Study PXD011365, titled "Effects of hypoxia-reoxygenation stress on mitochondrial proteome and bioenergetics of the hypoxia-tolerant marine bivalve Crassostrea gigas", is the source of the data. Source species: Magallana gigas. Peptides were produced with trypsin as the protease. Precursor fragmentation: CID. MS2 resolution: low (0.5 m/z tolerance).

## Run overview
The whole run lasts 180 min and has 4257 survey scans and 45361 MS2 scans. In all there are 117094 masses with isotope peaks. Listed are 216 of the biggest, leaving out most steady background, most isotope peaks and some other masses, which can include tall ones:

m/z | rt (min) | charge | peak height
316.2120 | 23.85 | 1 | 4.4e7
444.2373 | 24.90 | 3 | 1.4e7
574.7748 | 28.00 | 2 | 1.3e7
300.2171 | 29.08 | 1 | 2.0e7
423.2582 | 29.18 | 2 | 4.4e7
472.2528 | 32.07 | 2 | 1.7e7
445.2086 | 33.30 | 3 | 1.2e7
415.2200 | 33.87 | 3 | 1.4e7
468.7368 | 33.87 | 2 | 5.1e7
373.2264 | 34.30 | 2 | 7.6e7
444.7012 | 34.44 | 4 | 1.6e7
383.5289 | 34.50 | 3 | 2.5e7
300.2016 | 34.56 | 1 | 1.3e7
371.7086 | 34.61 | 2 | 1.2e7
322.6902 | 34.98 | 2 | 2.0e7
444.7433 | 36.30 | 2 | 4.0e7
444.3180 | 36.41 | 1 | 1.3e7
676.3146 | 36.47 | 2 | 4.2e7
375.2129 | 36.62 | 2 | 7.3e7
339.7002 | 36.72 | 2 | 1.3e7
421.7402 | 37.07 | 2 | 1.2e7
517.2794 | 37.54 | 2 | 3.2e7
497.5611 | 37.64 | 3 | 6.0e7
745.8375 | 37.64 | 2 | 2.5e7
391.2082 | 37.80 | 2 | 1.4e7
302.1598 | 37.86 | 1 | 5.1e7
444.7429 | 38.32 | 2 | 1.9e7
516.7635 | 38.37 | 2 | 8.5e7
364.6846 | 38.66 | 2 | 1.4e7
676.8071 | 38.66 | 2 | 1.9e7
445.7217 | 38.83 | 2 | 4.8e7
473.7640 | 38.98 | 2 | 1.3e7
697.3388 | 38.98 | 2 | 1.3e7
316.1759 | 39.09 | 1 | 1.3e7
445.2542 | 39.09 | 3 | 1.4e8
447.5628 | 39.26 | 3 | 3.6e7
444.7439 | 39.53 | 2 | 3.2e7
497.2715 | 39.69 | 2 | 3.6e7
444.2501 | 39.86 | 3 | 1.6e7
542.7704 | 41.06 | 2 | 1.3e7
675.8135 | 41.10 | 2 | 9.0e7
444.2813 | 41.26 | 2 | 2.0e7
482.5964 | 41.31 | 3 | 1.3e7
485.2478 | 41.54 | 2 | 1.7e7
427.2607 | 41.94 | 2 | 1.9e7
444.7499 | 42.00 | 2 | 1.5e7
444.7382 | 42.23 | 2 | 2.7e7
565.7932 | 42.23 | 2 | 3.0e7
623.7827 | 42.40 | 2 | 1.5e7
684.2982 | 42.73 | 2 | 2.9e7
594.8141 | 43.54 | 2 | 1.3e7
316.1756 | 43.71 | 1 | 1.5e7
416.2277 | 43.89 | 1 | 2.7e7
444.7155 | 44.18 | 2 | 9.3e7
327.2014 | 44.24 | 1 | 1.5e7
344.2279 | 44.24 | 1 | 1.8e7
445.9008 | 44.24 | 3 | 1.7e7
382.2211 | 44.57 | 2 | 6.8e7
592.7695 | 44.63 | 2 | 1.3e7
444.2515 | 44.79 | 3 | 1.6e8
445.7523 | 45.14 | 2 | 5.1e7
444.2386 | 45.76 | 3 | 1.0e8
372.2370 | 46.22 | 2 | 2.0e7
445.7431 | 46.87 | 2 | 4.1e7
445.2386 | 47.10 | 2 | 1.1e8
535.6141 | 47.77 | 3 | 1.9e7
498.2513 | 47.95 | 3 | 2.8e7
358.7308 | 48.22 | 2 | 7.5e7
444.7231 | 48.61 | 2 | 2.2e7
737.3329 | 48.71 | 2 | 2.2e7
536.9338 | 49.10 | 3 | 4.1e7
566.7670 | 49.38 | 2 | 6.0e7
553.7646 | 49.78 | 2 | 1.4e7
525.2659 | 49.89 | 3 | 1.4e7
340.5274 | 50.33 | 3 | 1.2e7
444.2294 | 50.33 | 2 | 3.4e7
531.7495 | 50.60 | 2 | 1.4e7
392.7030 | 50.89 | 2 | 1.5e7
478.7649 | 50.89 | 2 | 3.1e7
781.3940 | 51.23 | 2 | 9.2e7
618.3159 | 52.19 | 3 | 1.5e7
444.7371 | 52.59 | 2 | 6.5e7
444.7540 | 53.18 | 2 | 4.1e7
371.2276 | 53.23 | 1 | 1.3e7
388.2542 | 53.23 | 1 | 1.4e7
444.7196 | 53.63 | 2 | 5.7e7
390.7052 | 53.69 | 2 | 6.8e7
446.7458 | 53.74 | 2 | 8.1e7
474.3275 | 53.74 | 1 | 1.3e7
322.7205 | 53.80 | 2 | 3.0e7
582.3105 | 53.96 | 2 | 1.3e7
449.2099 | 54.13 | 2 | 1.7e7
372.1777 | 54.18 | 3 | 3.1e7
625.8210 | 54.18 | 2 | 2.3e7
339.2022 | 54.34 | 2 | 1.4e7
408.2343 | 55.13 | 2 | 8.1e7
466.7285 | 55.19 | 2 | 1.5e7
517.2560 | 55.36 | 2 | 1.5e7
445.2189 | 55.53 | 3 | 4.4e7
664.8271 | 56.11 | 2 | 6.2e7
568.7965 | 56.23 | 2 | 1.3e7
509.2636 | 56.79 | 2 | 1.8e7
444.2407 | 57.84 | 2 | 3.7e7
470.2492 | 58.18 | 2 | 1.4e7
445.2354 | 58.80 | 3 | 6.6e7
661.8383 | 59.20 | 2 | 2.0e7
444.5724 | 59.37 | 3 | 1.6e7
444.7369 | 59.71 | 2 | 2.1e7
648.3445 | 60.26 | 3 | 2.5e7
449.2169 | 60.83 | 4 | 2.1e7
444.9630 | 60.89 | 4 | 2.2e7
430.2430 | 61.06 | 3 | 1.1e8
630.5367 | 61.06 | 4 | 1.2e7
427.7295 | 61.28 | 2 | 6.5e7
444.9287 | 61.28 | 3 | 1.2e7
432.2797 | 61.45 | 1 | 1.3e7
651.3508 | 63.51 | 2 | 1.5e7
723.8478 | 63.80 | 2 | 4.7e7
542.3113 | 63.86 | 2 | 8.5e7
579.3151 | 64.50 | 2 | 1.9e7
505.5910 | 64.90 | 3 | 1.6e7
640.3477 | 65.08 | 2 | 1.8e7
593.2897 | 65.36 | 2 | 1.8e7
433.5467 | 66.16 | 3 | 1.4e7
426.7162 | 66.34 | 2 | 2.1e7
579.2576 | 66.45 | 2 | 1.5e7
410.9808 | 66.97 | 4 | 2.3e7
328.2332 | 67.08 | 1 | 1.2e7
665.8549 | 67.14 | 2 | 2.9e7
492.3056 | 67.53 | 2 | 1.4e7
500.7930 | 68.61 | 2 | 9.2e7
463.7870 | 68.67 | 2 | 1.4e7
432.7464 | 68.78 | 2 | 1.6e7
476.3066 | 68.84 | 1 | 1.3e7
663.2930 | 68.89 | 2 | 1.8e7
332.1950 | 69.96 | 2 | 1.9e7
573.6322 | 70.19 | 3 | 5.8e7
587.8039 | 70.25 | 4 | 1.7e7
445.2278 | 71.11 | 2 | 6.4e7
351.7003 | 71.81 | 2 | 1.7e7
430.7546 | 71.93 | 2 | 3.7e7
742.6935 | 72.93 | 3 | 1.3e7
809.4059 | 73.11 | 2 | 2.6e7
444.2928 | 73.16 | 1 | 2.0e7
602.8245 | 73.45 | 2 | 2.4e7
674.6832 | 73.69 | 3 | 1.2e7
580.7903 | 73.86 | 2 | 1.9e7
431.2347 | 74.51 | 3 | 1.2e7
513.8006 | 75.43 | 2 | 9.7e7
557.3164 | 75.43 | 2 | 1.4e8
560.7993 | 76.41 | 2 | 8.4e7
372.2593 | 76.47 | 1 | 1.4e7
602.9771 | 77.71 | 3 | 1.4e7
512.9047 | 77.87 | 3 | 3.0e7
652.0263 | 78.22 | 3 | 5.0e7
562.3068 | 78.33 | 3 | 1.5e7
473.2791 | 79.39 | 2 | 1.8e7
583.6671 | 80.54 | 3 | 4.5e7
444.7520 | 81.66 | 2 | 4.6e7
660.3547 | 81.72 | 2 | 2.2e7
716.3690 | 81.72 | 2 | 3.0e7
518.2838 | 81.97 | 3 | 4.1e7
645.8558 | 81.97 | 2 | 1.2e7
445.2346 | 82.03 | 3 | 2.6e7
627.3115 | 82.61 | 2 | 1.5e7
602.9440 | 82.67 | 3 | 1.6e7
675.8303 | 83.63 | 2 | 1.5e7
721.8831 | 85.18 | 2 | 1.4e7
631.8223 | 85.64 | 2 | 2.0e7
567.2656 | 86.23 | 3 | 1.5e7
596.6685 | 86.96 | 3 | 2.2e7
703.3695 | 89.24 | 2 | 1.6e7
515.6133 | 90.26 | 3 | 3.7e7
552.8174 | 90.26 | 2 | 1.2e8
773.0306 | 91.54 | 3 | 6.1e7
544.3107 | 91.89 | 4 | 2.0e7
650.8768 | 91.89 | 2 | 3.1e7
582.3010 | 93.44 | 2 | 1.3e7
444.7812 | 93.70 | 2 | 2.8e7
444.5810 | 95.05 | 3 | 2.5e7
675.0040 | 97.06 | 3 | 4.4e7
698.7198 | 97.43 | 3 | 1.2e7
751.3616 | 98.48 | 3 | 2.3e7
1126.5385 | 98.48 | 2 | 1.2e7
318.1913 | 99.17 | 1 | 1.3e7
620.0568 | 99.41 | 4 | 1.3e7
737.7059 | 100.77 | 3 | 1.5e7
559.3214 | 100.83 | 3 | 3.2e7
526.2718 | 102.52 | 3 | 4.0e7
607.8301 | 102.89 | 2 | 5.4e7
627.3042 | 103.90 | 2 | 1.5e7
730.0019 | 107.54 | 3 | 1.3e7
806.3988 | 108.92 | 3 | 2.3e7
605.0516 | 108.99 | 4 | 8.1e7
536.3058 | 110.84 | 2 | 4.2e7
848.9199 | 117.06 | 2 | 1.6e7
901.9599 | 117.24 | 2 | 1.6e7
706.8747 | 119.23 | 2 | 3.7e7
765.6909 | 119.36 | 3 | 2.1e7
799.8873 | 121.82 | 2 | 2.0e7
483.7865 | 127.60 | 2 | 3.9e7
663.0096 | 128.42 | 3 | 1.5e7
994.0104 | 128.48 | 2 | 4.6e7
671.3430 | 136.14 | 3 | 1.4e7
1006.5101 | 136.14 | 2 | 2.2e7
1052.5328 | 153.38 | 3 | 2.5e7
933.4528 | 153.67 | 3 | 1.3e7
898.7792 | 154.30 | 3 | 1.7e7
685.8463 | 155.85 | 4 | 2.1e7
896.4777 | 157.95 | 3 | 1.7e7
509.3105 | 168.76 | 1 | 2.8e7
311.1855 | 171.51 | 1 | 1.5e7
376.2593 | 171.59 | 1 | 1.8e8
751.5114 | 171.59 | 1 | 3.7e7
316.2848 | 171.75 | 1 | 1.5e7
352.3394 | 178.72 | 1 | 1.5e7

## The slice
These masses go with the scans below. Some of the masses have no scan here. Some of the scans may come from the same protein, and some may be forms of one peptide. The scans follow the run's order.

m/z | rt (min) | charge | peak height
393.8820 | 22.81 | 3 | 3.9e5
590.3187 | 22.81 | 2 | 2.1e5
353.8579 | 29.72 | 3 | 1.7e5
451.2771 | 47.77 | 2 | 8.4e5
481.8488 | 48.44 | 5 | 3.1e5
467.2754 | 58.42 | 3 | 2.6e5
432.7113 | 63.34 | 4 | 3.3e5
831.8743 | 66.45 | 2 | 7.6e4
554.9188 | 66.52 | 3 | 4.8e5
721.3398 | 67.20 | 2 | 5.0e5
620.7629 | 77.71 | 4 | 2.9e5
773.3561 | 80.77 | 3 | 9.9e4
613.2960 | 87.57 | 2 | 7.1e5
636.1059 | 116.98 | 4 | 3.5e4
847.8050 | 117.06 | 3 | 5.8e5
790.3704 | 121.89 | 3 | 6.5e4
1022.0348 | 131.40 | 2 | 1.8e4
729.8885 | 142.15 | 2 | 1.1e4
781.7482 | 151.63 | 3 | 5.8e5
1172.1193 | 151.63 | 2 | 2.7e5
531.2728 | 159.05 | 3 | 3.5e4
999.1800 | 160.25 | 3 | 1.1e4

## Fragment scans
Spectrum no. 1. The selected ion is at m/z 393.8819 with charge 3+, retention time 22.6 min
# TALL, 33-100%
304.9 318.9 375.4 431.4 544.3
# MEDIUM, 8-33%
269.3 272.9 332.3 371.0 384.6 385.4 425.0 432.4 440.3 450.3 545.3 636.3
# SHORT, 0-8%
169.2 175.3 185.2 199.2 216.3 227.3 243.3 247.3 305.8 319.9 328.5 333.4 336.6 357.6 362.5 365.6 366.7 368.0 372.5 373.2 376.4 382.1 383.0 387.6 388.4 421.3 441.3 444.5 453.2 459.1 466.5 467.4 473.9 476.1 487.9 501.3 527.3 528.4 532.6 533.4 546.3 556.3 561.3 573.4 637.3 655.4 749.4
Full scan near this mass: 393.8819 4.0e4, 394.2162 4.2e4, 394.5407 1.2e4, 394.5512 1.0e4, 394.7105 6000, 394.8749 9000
Leading candidate: HAAC(+57.02)PVLVGQK
Reliability: secure
Source protein: procollagen-proline 4-dioxygenase (A0A8W8ILA0, Magallana gigas)
Identified fragments:
269.3,b5^2
272.9,y5^2
318.9,b6^2
332.3,y3
371.0,y7^2
375.4,b7^2
425.0,b8^2
431.4,y4
432.4,y4 M+1
440.3,b4
441.3,b4 M+1
544.3,y5
545.3,y5 M+1
636.3,b6
637.3,b6 M+1
749.4,b7

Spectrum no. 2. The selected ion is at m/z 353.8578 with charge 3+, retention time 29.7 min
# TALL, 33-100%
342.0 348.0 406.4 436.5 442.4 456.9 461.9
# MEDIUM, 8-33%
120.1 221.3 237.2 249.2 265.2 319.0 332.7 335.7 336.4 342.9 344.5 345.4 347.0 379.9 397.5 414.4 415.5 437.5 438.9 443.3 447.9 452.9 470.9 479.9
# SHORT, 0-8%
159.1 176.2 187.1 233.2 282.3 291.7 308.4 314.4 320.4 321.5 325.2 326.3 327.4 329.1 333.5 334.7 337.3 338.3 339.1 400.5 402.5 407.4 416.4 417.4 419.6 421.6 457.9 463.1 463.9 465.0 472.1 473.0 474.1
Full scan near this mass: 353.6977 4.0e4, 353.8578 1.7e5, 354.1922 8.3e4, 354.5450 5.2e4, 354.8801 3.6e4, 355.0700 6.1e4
Leading candidate: FTTSRPHLT
Reliability: probable
Source protein: 60S ribosomal protein L18a (CGI_10026412, K1RDM2, Magallana gigas)
Identified fragments:
233.2,y2
249.2,b2
348.0,precursor-18^3
406.4,y7^2
414.4,b7^2
456.9,y8^2
461.9,b8-18^2
470.9,b8^2

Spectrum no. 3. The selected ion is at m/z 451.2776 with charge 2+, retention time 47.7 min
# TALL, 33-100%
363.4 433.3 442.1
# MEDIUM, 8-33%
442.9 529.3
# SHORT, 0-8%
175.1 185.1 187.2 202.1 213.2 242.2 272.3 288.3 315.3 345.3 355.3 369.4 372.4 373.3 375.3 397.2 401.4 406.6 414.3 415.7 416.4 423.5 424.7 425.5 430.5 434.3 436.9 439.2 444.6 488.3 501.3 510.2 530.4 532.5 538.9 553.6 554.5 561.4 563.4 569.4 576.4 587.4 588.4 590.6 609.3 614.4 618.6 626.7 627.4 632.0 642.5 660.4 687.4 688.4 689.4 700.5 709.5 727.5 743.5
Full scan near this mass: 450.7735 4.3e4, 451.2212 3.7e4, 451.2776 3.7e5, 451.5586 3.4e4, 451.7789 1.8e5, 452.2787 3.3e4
Leading candidate: ASTIQIIR
Reliability: secure
Source protein: 60S ribosomal protein L18a (CGI_10026412, K1RDM2, Magallana gigas)
Identified fragments:
175.1,y1
288.3,y2
355.3,b4-18
363.4,y6-18^2
372.4,y6^2
401.4,y3
442.1,precursor-18^2
529.3,y4
530.4,y4 M+1
614.4,b6
642.5,y5
727.5,b7
743.5,y6

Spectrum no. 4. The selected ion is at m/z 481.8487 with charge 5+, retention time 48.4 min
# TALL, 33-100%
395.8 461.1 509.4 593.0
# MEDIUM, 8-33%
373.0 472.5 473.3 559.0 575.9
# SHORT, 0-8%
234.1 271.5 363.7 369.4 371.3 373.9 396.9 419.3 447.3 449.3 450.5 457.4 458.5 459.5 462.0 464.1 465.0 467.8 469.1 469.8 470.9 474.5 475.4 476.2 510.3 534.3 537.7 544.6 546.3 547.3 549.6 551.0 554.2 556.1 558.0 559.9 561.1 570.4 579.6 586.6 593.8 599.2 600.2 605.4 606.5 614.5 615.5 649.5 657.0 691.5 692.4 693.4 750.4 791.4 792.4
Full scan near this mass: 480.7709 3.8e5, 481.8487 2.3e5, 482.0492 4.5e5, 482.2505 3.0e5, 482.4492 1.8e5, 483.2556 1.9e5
Leading candidate: none found

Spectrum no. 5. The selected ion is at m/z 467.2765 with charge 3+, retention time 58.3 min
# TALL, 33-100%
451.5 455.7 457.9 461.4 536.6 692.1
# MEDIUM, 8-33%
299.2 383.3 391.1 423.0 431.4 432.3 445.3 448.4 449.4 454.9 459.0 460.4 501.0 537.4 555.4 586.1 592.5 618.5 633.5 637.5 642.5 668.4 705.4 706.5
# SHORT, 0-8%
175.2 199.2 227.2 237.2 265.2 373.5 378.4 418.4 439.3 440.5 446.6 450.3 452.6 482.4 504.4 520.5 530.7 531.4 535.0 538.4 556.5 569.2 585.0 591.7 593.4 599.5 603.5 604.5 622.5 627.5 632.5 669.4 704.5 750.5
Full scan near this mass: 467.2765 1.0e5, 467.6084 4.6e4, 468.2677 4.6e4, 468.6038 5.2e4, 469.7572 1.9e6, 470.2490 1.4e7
Leading candidate: QTVAVGVIKEVEK
Reliability: secure
Source protein: Elongation factor 1-alpha (EF1-alpha, Q75W48, Magallana gigas)
Identified fragments:
391.1,y11^3
423.0,y7^2
451.5,y8^2
461.4,precursor-18^3
501.0,y9^2
536.6,y10^2
586.1,y11^2
618.5,b12-18^2
632.5,y5

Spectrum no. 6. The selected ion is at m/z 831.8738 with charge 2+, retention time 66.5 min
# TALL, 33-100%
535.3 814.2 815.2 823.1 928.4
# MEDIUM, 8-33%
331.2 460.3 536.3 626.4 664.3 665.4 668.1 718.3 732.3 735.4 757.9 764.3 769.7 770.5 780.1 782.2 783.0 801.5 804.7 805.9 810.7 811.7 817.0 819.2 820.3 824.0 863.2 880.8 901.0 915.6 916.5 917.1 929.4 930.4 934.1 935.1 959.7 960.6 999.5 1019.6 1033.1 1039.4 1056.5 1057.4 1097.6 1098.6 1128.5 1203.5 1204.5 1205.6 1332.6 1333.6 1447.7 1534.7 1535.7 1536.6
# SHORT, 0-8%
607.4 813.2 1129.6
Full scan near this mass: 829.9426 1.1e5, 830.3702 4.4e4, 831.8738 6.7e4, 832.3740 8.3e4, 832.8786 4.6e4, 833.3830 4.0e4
Leading candidate: KSDEFQTYESLC(+57.02)R
Reliability: secure
Source protein: procollagen-proline 4-dioxygenase (A0A8W8ILA0, Magallana gigas)
Identified fragments:
331.2,b3
460.3,b4
535.3,y4
536.3,y4 M+1
607.4,b5
664.3,y5
665.4,y5 M+1
718.3,b6-17
735.4,b6
823.1,precursor-18^2
928.4,y7
929.4,y7 M+1
999.5,b8
1039.4,y8-17
1056.5,y8
1057.4,y8 M+1
1128.5,b9
1129.6,b9 M+1
1203.5,y9
1332.6,y10
1333.6,y10 M+1
1447.7,y11
1534.7,y12
1535.7,y12 M+1

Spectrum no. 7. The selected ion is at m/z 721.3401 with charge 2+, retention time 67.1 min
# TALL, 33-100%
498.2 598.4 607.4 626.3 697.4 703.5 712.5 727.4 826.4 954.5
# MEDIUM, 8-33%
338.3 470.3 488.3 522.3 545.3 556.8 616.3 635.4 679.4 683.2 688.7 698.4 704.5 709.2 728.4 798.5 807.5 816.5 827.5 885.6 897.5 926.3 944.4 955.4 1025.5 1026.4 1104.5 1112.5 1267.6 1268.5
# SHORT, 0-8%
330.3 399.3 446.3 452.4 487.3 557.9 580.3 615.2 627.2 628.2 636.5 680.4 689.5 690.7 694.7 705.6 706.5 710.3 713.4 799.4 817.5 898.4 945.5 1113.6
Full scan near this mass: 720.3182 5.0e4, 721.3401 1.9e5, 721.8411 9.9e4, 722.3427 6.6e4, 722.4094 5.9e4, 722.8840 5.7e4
Leading candidate: DLTSAGAVTQC(+57.02)YR
Reliability: secure
Source protein: 60S ribosomal protein L18a (CGI_10026412, K1RDM2, Magallana gigas)
Identified fragments:
330.3,b3
338.3,y2
399.3,b4-18
470.3,b5-18
488.3,b5
498.2,y3
545.3,b6
556.8,y10^2
598.4,b7-18 or y11-18^2
607.4,y11^2
616.3,b7
626.3,y4
627.2,y4 M+1
697.4,b8-18
698.4,b8-18 M+1
712.5,precursor-18^2
727.4,y5
728.4,y5 M+1
798.5,b9-18
799.4,b9-18 M+1
816.5,b9
817.5,b9 M+1
826.4,y6
827.5,y6 M+1
897.5,y7
898.4,y7 M+1
944.4,b10
945.5,b10 M+1
954.5,y8
955.4,y8 M+1
1025.5,y9
1026.4,y9 M+1
1104.5,b11
1112.5,y10
1113.6,y10 M+1
1267.6,b12
1268.5,b12 M+1

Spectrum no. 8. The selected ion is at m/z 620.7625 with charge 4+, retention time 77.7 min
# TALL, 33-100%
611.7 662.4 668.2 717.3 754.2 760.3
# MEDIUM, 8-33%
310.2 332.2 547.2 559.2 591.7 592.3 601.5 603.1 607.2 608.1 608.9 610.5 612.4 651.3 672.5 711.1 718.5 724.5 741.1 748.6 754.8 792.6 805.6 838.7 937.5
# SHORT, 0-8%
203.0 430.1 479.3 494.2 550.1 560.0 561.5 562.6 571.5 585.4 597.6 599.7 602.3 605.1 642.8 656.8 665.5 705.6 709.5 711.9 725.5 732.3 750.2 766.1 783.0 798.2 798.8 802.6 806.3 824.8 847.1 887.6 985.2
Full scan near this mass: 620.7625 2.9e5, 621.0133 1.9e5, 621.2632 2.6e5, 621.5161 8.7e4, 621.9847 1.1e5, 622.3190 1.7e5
Leading candidate: SDEFQTYESLC(+57.02)RGEDTHDYK
Reliability: probable
Source protein: procollagen-proline 4-dioxygenase (A0A8W8ILA0, Magallana gigas) (or a close relative)
Identified fragments:
203.0,b2
310.2,y2
332.2,b3
479.3,b4
591.7,y14^3 or b10-18^2
607.2,b5
668.2,y16^3
717.3,y17^3
724.5,b18^3
741.1,y12^2
760.3,y18^3
805.6,y13^2
937.5,y15^2

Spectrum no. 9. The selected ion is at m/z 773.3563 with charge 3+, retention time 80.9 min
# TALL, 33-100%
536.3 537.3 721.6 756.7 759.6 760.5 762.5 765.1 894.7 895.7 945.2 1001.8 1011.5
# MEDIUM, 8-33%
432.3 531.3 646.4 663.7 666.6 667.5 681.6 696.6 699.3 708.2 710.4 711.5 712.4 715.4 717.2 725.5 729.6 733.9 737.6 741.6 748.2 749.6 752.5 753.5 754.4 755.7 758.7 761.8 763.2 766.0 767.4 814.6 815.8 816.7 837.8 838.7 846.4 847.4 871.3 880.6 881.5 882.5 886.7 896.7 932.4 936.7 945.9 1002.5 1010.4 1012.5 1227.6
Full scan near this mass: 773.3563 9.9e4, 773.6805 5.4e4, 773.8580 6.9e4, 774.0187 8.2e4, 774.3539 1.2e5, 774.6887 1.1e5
Leading candidate: not identified

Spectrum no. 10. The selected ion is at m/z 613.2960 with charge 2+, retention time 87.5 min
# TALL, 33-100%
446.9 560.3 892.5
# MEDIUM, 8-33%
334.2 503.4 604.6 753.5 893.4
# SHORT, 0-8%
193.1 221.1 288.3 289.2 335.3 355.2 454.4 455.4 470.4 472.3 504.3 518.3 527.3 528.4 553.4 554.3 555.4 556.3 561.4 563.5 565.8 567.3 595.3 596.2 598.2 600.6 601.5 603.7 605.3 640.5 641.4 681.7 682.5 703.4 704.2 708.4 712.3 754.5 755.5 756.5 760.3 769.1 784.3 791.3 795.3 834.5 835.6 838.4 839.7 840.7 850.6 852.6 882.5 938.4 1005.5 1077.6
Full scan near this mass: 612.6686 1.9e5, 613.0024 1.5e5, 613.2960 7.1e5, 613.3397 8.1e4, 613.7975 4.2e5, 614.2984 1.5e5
Leading candidate: GYLPNYDDLR
Reliability: secure
Source protein: procollagen-proline 4-dioxygenase (A0A8W8ILA0, Magallana gigas)
Identified fragments:
193.1,a2
221.1,b2
288.3,y2
334.2,b3
446.9,y7^2
503.4,y8^2
604.6,precursor-18^2
892.5,y7
893.4,y7 M+1
938.4,b8

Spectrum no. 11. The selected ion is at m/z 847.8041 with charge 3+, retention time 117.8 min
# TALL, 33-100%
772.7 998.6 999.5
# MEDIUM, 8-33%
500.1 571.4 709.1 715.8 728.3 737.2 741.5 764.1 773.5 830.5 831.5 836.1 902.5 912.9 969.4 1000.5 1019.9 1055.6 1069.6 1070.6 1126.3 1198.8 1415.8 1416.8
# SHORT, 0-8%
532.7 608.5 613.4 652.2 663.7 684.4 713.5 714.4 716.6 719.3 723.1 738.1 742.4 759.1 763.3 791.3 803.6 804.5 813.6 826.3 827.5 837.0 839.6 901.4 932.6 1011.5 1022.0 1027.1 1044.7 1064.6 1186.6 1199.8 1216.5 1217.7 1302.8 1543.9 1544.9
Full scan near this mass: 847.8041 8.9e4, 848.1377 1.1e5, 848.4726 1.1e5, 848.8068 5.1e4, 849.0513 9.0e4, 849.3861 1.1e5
Leading candidate: VETGIIKPGMVVTFAPPNITTEVK
Reliability: probable
Source protein: Elongation factor 1-alpha (EF1-alpha, Q75W48, Magallana gigas)
Identified fragments:
500.1,y9^2
613.4,b6
709.1,y13^2
737.2,b14^2
741.5,b7
772.7,b15^2
804.5,y7
998.6,y9
999.5,y9 M+1
1069.6,y10
1070.6,y10 M+1
1543.9,b15

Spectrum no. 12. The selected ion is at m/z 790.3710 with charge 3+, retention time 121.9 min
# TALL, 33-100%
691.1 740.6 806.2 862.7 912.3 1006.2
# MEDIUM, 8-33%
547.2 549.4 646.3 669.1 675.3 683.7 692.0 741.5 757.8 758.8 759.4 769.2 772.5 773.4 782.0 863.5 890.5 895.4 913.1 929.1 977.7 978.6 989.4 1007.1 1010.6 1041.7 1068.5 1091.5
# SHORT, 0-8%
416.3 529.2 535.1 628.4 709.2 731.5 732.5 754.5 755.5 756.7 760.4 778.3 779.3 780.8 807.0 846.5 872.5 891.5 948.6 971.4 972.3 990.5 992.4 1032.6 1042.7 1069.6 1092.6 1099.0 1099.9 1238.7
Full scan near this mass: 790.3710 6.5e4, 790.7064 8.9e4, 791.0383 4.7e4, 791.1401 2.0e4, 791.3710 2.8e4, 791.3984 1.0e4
Leading candidate: N(+0.98)GDAGMVLMVPSKPMC(+57.02)VEAFSK
Reliability: secure
Source protein: Elongation factor 1-alpha (EF1-alpha, Q75W48, Magallana gigas)
Identified fragments:
416.3,b5
529.2,b6-18
547.2,b6
628.4,b7-18
646.3,b7
691.1,y12^2
740.6,y13^2
759.4,b8
760.4,b8 M+1
806.2,y14^2
862.7,y15^2
872.5,b9-18
890.5,b9
891.5,b9 M+1
912.3,y16^2
977.7,y17^2
989.4,b10
990.5,b10 M+1
1006.2,y18^2
1041.7,y19^2
1068.5,y9 or b20^2

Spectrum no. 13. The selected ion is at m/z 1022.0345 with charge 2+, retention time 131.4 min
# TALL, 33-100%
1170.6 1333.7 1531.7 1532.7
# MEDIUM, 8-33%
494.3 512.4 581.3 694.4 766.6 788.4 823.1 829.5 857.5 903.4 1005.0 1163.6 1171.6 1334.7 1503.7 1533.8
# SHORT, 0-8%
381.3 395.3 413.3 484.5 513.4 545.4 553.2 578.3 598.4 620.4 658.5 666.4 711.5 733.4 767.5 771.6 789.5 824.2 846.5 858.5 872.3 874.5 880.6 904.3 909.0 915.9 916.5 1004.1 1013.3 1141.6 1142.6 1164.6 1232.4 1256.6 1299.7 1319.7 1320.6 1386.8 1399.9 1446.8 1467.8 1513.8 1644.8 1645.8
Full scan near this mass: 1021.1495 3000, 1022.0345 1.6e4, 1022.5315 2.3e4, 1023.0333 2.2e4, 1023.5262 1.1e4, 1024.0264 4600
Leading candidate: LVSVIPDGVTTDLLENSDR
Reliability: secure
Source protein: Neuron navigator 2 (CGI_10023552, K1QVV9, Magallana gigas)
Identified fragments:
381.3,b4-18
484.5,a5
494.3,b5-18
512.4,b5
513.4,b5 M+1
581.3,a6
620.4,y5
733.4,y6
766.6,y14^2
823.1,y15^2
829.5,y7-17
846.5,y7
880.6,b9
1163.6,y10
1164.6,y10 M+1
1319.7,y12
1320.6,y12 M+1
1513.8,y14-18
1531.7,y14
1532.7,y14 M+1
1644.8,y15
1645.8,y15 M+1

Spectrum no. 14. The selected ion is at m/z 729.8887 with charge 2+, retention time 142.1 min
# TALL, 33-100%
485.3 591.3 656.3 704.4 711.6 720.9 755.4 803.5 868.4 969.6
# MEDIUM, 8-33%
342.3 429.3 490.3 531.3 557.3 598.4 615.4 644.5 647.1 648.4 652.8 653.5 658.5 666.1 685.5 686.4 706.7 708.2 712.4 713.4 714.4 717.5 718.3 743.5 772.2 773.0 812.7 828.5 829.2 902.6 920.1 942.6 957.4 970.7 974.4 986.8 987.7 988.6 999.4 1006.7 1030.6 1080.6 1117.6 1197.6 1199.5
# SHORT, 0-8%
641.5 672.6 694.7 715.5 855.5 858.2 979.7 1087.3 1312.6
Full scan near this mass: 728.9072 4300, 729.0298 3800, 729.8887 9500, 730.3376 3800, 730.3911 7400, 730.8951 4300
Leading candidate: (+42.01)-ADLSQVVLTEVDK
Reliability: secure
Source protein: phenylalanine--tRNA ligase (CGI_10005385, K1PWP4, Magallana gigas)
Identified fragments:
342.3,b3
429.3,b4
490.3,y4
557.3,b5
591.3,y5
656.3,b6
704.4,y6
720.9,precursor-18^2
755.4,b7
803.5,y7
868.4,b8
902.6,y8
969.6,b9
970.7,b9 M+1
1030.6,y9
1080.6,b10-18
1117.6,y10
1197.6,b11
1312.6,b12

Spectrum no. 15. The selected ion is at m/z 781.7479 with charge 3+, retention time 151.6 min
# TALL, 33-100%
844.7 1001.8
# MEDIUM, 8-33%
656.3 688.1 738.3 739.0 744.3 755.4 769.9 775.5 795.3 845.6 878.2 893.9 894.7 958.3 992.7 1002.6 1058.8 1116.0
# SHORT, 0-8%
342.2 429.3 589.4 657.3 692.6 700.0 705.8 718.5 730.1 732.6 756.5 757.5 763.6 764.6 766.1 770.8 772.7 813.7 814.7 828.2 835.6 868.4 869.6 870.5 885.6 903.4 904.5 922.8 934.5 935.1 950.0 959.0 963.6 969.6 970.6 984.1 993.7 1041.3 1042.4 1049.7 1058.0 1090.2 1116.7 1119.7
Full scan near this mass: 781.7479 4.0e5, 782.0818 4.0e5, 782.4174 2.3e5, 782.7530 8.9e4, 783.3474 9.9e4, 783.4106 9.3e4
Relative to scan 14, this peptide measures about 884.46 Da heavier. Recurring here: that scan's b3, b4, b6, b7, b8 and b9.
Leading candidate: (+42.01)-ADLSQVVLTEVDKQGEIDTLK
Reliability: secure
Source protein: phenylalanine--tRNA ligase (CGI_10005385, K1PWP4, Magallana gigas)
Identified fragments:
342.2,b3
429.3,b4
589.4,y5
656.3,b6
657.3,b6 M+1
688.1,y12^2
718.5,y6
744.3,y20^3
755.4,b7
756.5,b7 M+1
775.5,y7
795.3,y14^2
813.7,b15^2
844.7,y15^2
868.4,b8
878.2,b16^2
893.9,y16^2
903.4,y8
904.5,y8 M+1
934.5,b17^2
958.3,y17^2
969.6,b9
970.6,b9 M+1
1001.8,y18^2
1116.0,y20^2

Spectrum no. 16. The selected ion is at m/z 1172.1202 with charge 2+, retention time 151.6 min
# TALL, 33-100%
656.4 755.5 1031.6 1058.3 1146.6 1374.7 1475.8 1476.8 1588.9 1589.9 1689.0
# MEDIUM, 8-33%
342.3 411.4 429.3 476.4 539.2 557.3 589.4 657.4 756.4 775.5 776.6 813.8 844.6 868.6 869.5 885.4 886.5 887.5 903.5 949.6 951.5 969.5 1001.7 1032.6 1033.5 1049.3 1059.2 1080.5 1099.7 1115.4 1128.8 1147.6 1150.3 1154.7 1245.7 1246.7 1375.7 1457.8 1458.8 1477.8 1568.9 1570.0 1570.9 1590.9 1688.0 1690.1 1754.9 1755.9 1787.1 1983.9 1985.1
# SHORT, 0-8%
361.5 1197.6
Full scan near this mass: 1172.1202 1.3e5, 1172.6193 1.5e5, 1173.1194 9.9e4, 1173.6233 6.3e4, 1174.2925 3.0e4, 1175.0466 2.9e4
The same neutral mass as scan 15, in a different charge state and at about the same time. Shared peaks include that scan's b7, b8, b9, y5, y7, y8, y15^2 and y18^2.
Leading candidate: (+42.01)-ADLSQVVLTEVDKQGEIDTLK
Reliability: secure
Source protein: phenylalanine--tRNA ligase (CGI_10005385, K1PWP4, Magallana gigas)
Identified fragments:
342.3,b3
361.5,y3
411.4,b4-18
429.3,b4
476.4,y4
539.2,b5-18
557.3,b5
589.4,y5
656.4,b6
657.4,b6 M+1
755.5,b7
756.4,b7 M+1
775.5,y7
776.6,y7 M+1
844.6,y15^2
868.6,b8
869.5,b8 M+1
886.5,y8-17
887.5,y8-17 M+1
903.5,y8
951.5,b9-18
969.5,b9
1001.7,y18^2
1031.6,y9
1032.6,y9 M+1
1049.3,y19-18^2
1058.3,y19^2
1080.5,b10-18
1146.6,y10
1147.6,y10 M+1
1197.6,b11
1245.7,y11
1246.7,y11 M+1
1374.7,y12
1375.7,y12 M+1
1457.8,y13-18
1475.8,y13
1476.8,y13 M+1
1568.9,b14
1570.0,b14 M+1
1570.9,y14-18
1588.9,y14
1589.9,y14 M+1
1688.0,y15
1689.0,y15 M+1
1754.9,b16
1755.9,b16 M+1
1787.1,y16

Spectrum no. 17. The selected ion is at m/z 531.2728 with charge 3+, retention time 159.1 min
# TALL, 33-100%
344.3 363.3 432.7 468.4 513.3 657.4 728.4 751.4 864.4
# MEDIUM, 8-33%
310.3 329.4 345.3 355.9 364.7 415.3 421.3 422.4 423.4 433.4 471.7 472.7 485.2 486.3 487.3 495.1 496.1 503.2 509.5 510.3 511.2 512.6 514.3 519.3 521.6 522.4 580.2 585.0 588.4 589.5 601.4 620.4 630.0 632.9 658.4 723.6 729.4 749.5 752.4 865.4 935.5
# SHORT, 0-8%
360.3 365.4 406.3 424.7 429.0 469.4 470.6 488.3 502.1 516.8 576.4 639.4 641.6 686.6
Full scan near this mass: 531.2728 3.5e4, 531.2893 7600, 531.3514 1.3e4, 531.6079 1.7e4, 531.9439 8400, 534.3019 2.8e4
Leading candidate: MDILDYLAFSLYK
Reliability: secure
Source protein: procollagen-proline 4-dioxygenase (A0A8W8ILA0, Magallana gigas)
Identified fragments:
310.3,y2
329.4,y5^2
360.3,b3
364.7,y6^2
406.3,y3-17
421.3,y7^2
423.4,y3
432.7,b7^2
468.4,b8^2
510.3,y4
511.2,y4 M+1
576.4,b10-18^2
588.4,b5
639.4,y5-18
657.4,y5
658.4,y5 M+1
723.6,b12^2
728.4,y6
729.4,y6 M+1
751.4,b6
752.4,b6 M+1
864.4,b7
865.4,b7 M+1
935.5,b8

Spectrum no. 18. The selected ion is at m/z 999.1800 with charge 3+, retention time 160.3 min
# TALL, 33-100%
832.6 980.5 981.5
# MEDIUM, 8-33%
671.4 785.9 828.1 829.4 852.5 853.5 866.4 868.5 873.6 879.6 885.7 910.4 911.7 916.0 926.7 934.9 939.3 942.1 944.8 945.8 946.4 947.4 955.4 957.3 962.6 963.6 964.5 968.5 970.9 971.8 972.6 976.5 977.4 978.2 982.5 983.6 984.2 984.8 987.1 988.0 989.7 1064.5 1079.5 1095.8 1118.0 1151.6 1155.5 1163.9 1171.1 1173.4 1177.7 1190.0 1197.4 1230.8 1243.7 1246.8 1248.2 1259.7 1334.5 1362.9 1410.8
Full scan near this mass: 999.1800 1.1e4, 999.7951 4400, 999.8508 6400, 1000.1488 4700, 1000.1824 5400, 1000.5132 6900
Leading candidate: no peptide assigned

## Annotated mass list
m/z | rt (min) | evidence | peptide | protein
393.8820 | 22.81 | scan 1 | HAAC(+57.02)PVLVGQK | procollagen-proline 4-dioxygenase (A0A8W8ILA0)
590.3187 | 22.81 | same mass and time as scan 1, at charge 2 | HAAC(+57.02)PVLVGQK | procollagen-proline 4-dioxygenase (A0A8W8ILA0)
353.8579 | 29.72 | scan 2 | FTTSRPHLT | 60S ribosomal protein L18a (K1RDM2)
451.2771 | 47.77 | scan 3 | ASTIQIIR | 60S ribosomal protein L18a (K1RDM2)
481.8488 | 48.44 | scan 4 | unlabelled | -
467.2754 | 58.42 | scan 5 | QTVAVGVIKEVEK | EF1-alpha
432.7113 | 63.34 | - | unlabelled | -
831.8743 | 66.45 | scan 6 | KSDEFQTYESLC(+57.02)R | procollagen-proline 4-dioxygenase (A0A8W8ILA0)
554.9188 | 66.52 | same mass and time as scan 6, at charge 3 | KSDEFQTYESLC(+57.02)R | procollagen-proline 4-dioxygenase (A0A8W8ILA0)
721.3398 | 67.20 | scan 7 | DLTSAGAVTQC(+57.02)YR | 60S ribosomal protein L18a (K1RDM2)
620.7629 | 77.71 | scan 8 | SDEFQTYESLC(+57.02)RGEDTHDYK | procollagen-proline 4-dioxygenase (A0A8W8ILA0) (or a close relative)
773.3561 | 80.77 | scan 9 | unlabelled | -
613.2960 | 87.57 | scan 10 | GYLPNYDDLR | procollagen-proline 4-dioxygenase (A0A8W8ILA0)
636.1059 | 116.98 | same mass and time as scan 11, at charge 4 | VETGIIKPGMVVTFAPPNITTEVK | EF1-alpha
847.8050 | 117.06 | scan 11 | VETGIIKPGMVVTFAPPNITTEVK | EF1-alpha
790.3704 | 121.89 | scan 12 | N(+0.98)GDAGMVLMVPSKPMC(+57.02)VEAFSK | EF1-alpha
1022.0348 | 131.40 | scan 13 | LVSVIPDGVTTDLLENSDR | Neuron navigator 2 (K1QVV9)
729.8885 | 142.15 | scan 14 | (+42.01)-ADLSQVVLTEVDK | phenylalanine--tRNA ligase (K1PWP4)
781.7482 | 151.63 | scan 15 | (+42.01)-ADLSQVVLTEVDKQGEIDTLK | phenylalanine--tRNA ligase (K1PWP4)
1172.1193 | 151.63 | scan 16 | (+42.01)-ADLSQVVLTEVDKQGEIDTLK | phenylalanine--tRNA ligase (K1PWP4)
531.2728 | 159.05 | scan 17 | MDILDYLAFSLYK | procollagen-proline 4-dioxygenase (A0A8W8ILA0)
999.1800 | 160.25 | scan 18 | unlabelled | -

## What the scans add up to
- Scans 1, 6, 8, 10 and 17: 5 peptides of procollagen-proline 4-dioxygenase (A0A8W8ILA0, Magallana gigas). These scans cover residues 120-129, 205-217, 359-379 and 596-606 of its 630 residues. 1 of the peptides could also come from a close relative.
- Scans 2, 3 and 7: 3 peptides of 60S ribosomal protein L18a (CGI_10026412, K1RDM2, Magallana gigas). These scans cover residues 99-111, 121-128 and 167-175 of its 176 residues.
- Scans 5, 11 and 12: 3 peptides of Elongation factor 1-alpha (EF1-alpha, Q75W48, Magallana gigas). These scans cover residues 267-290, 396-417 and 431-443 of its 462 residues.
- Scans 14, 15 and 16: 2 peptides of phenylalanine--tRNA ligase (CGI_10005385, K1PWP4, Magallana gigas). These scans cover residues 2-22 of its 495 residues.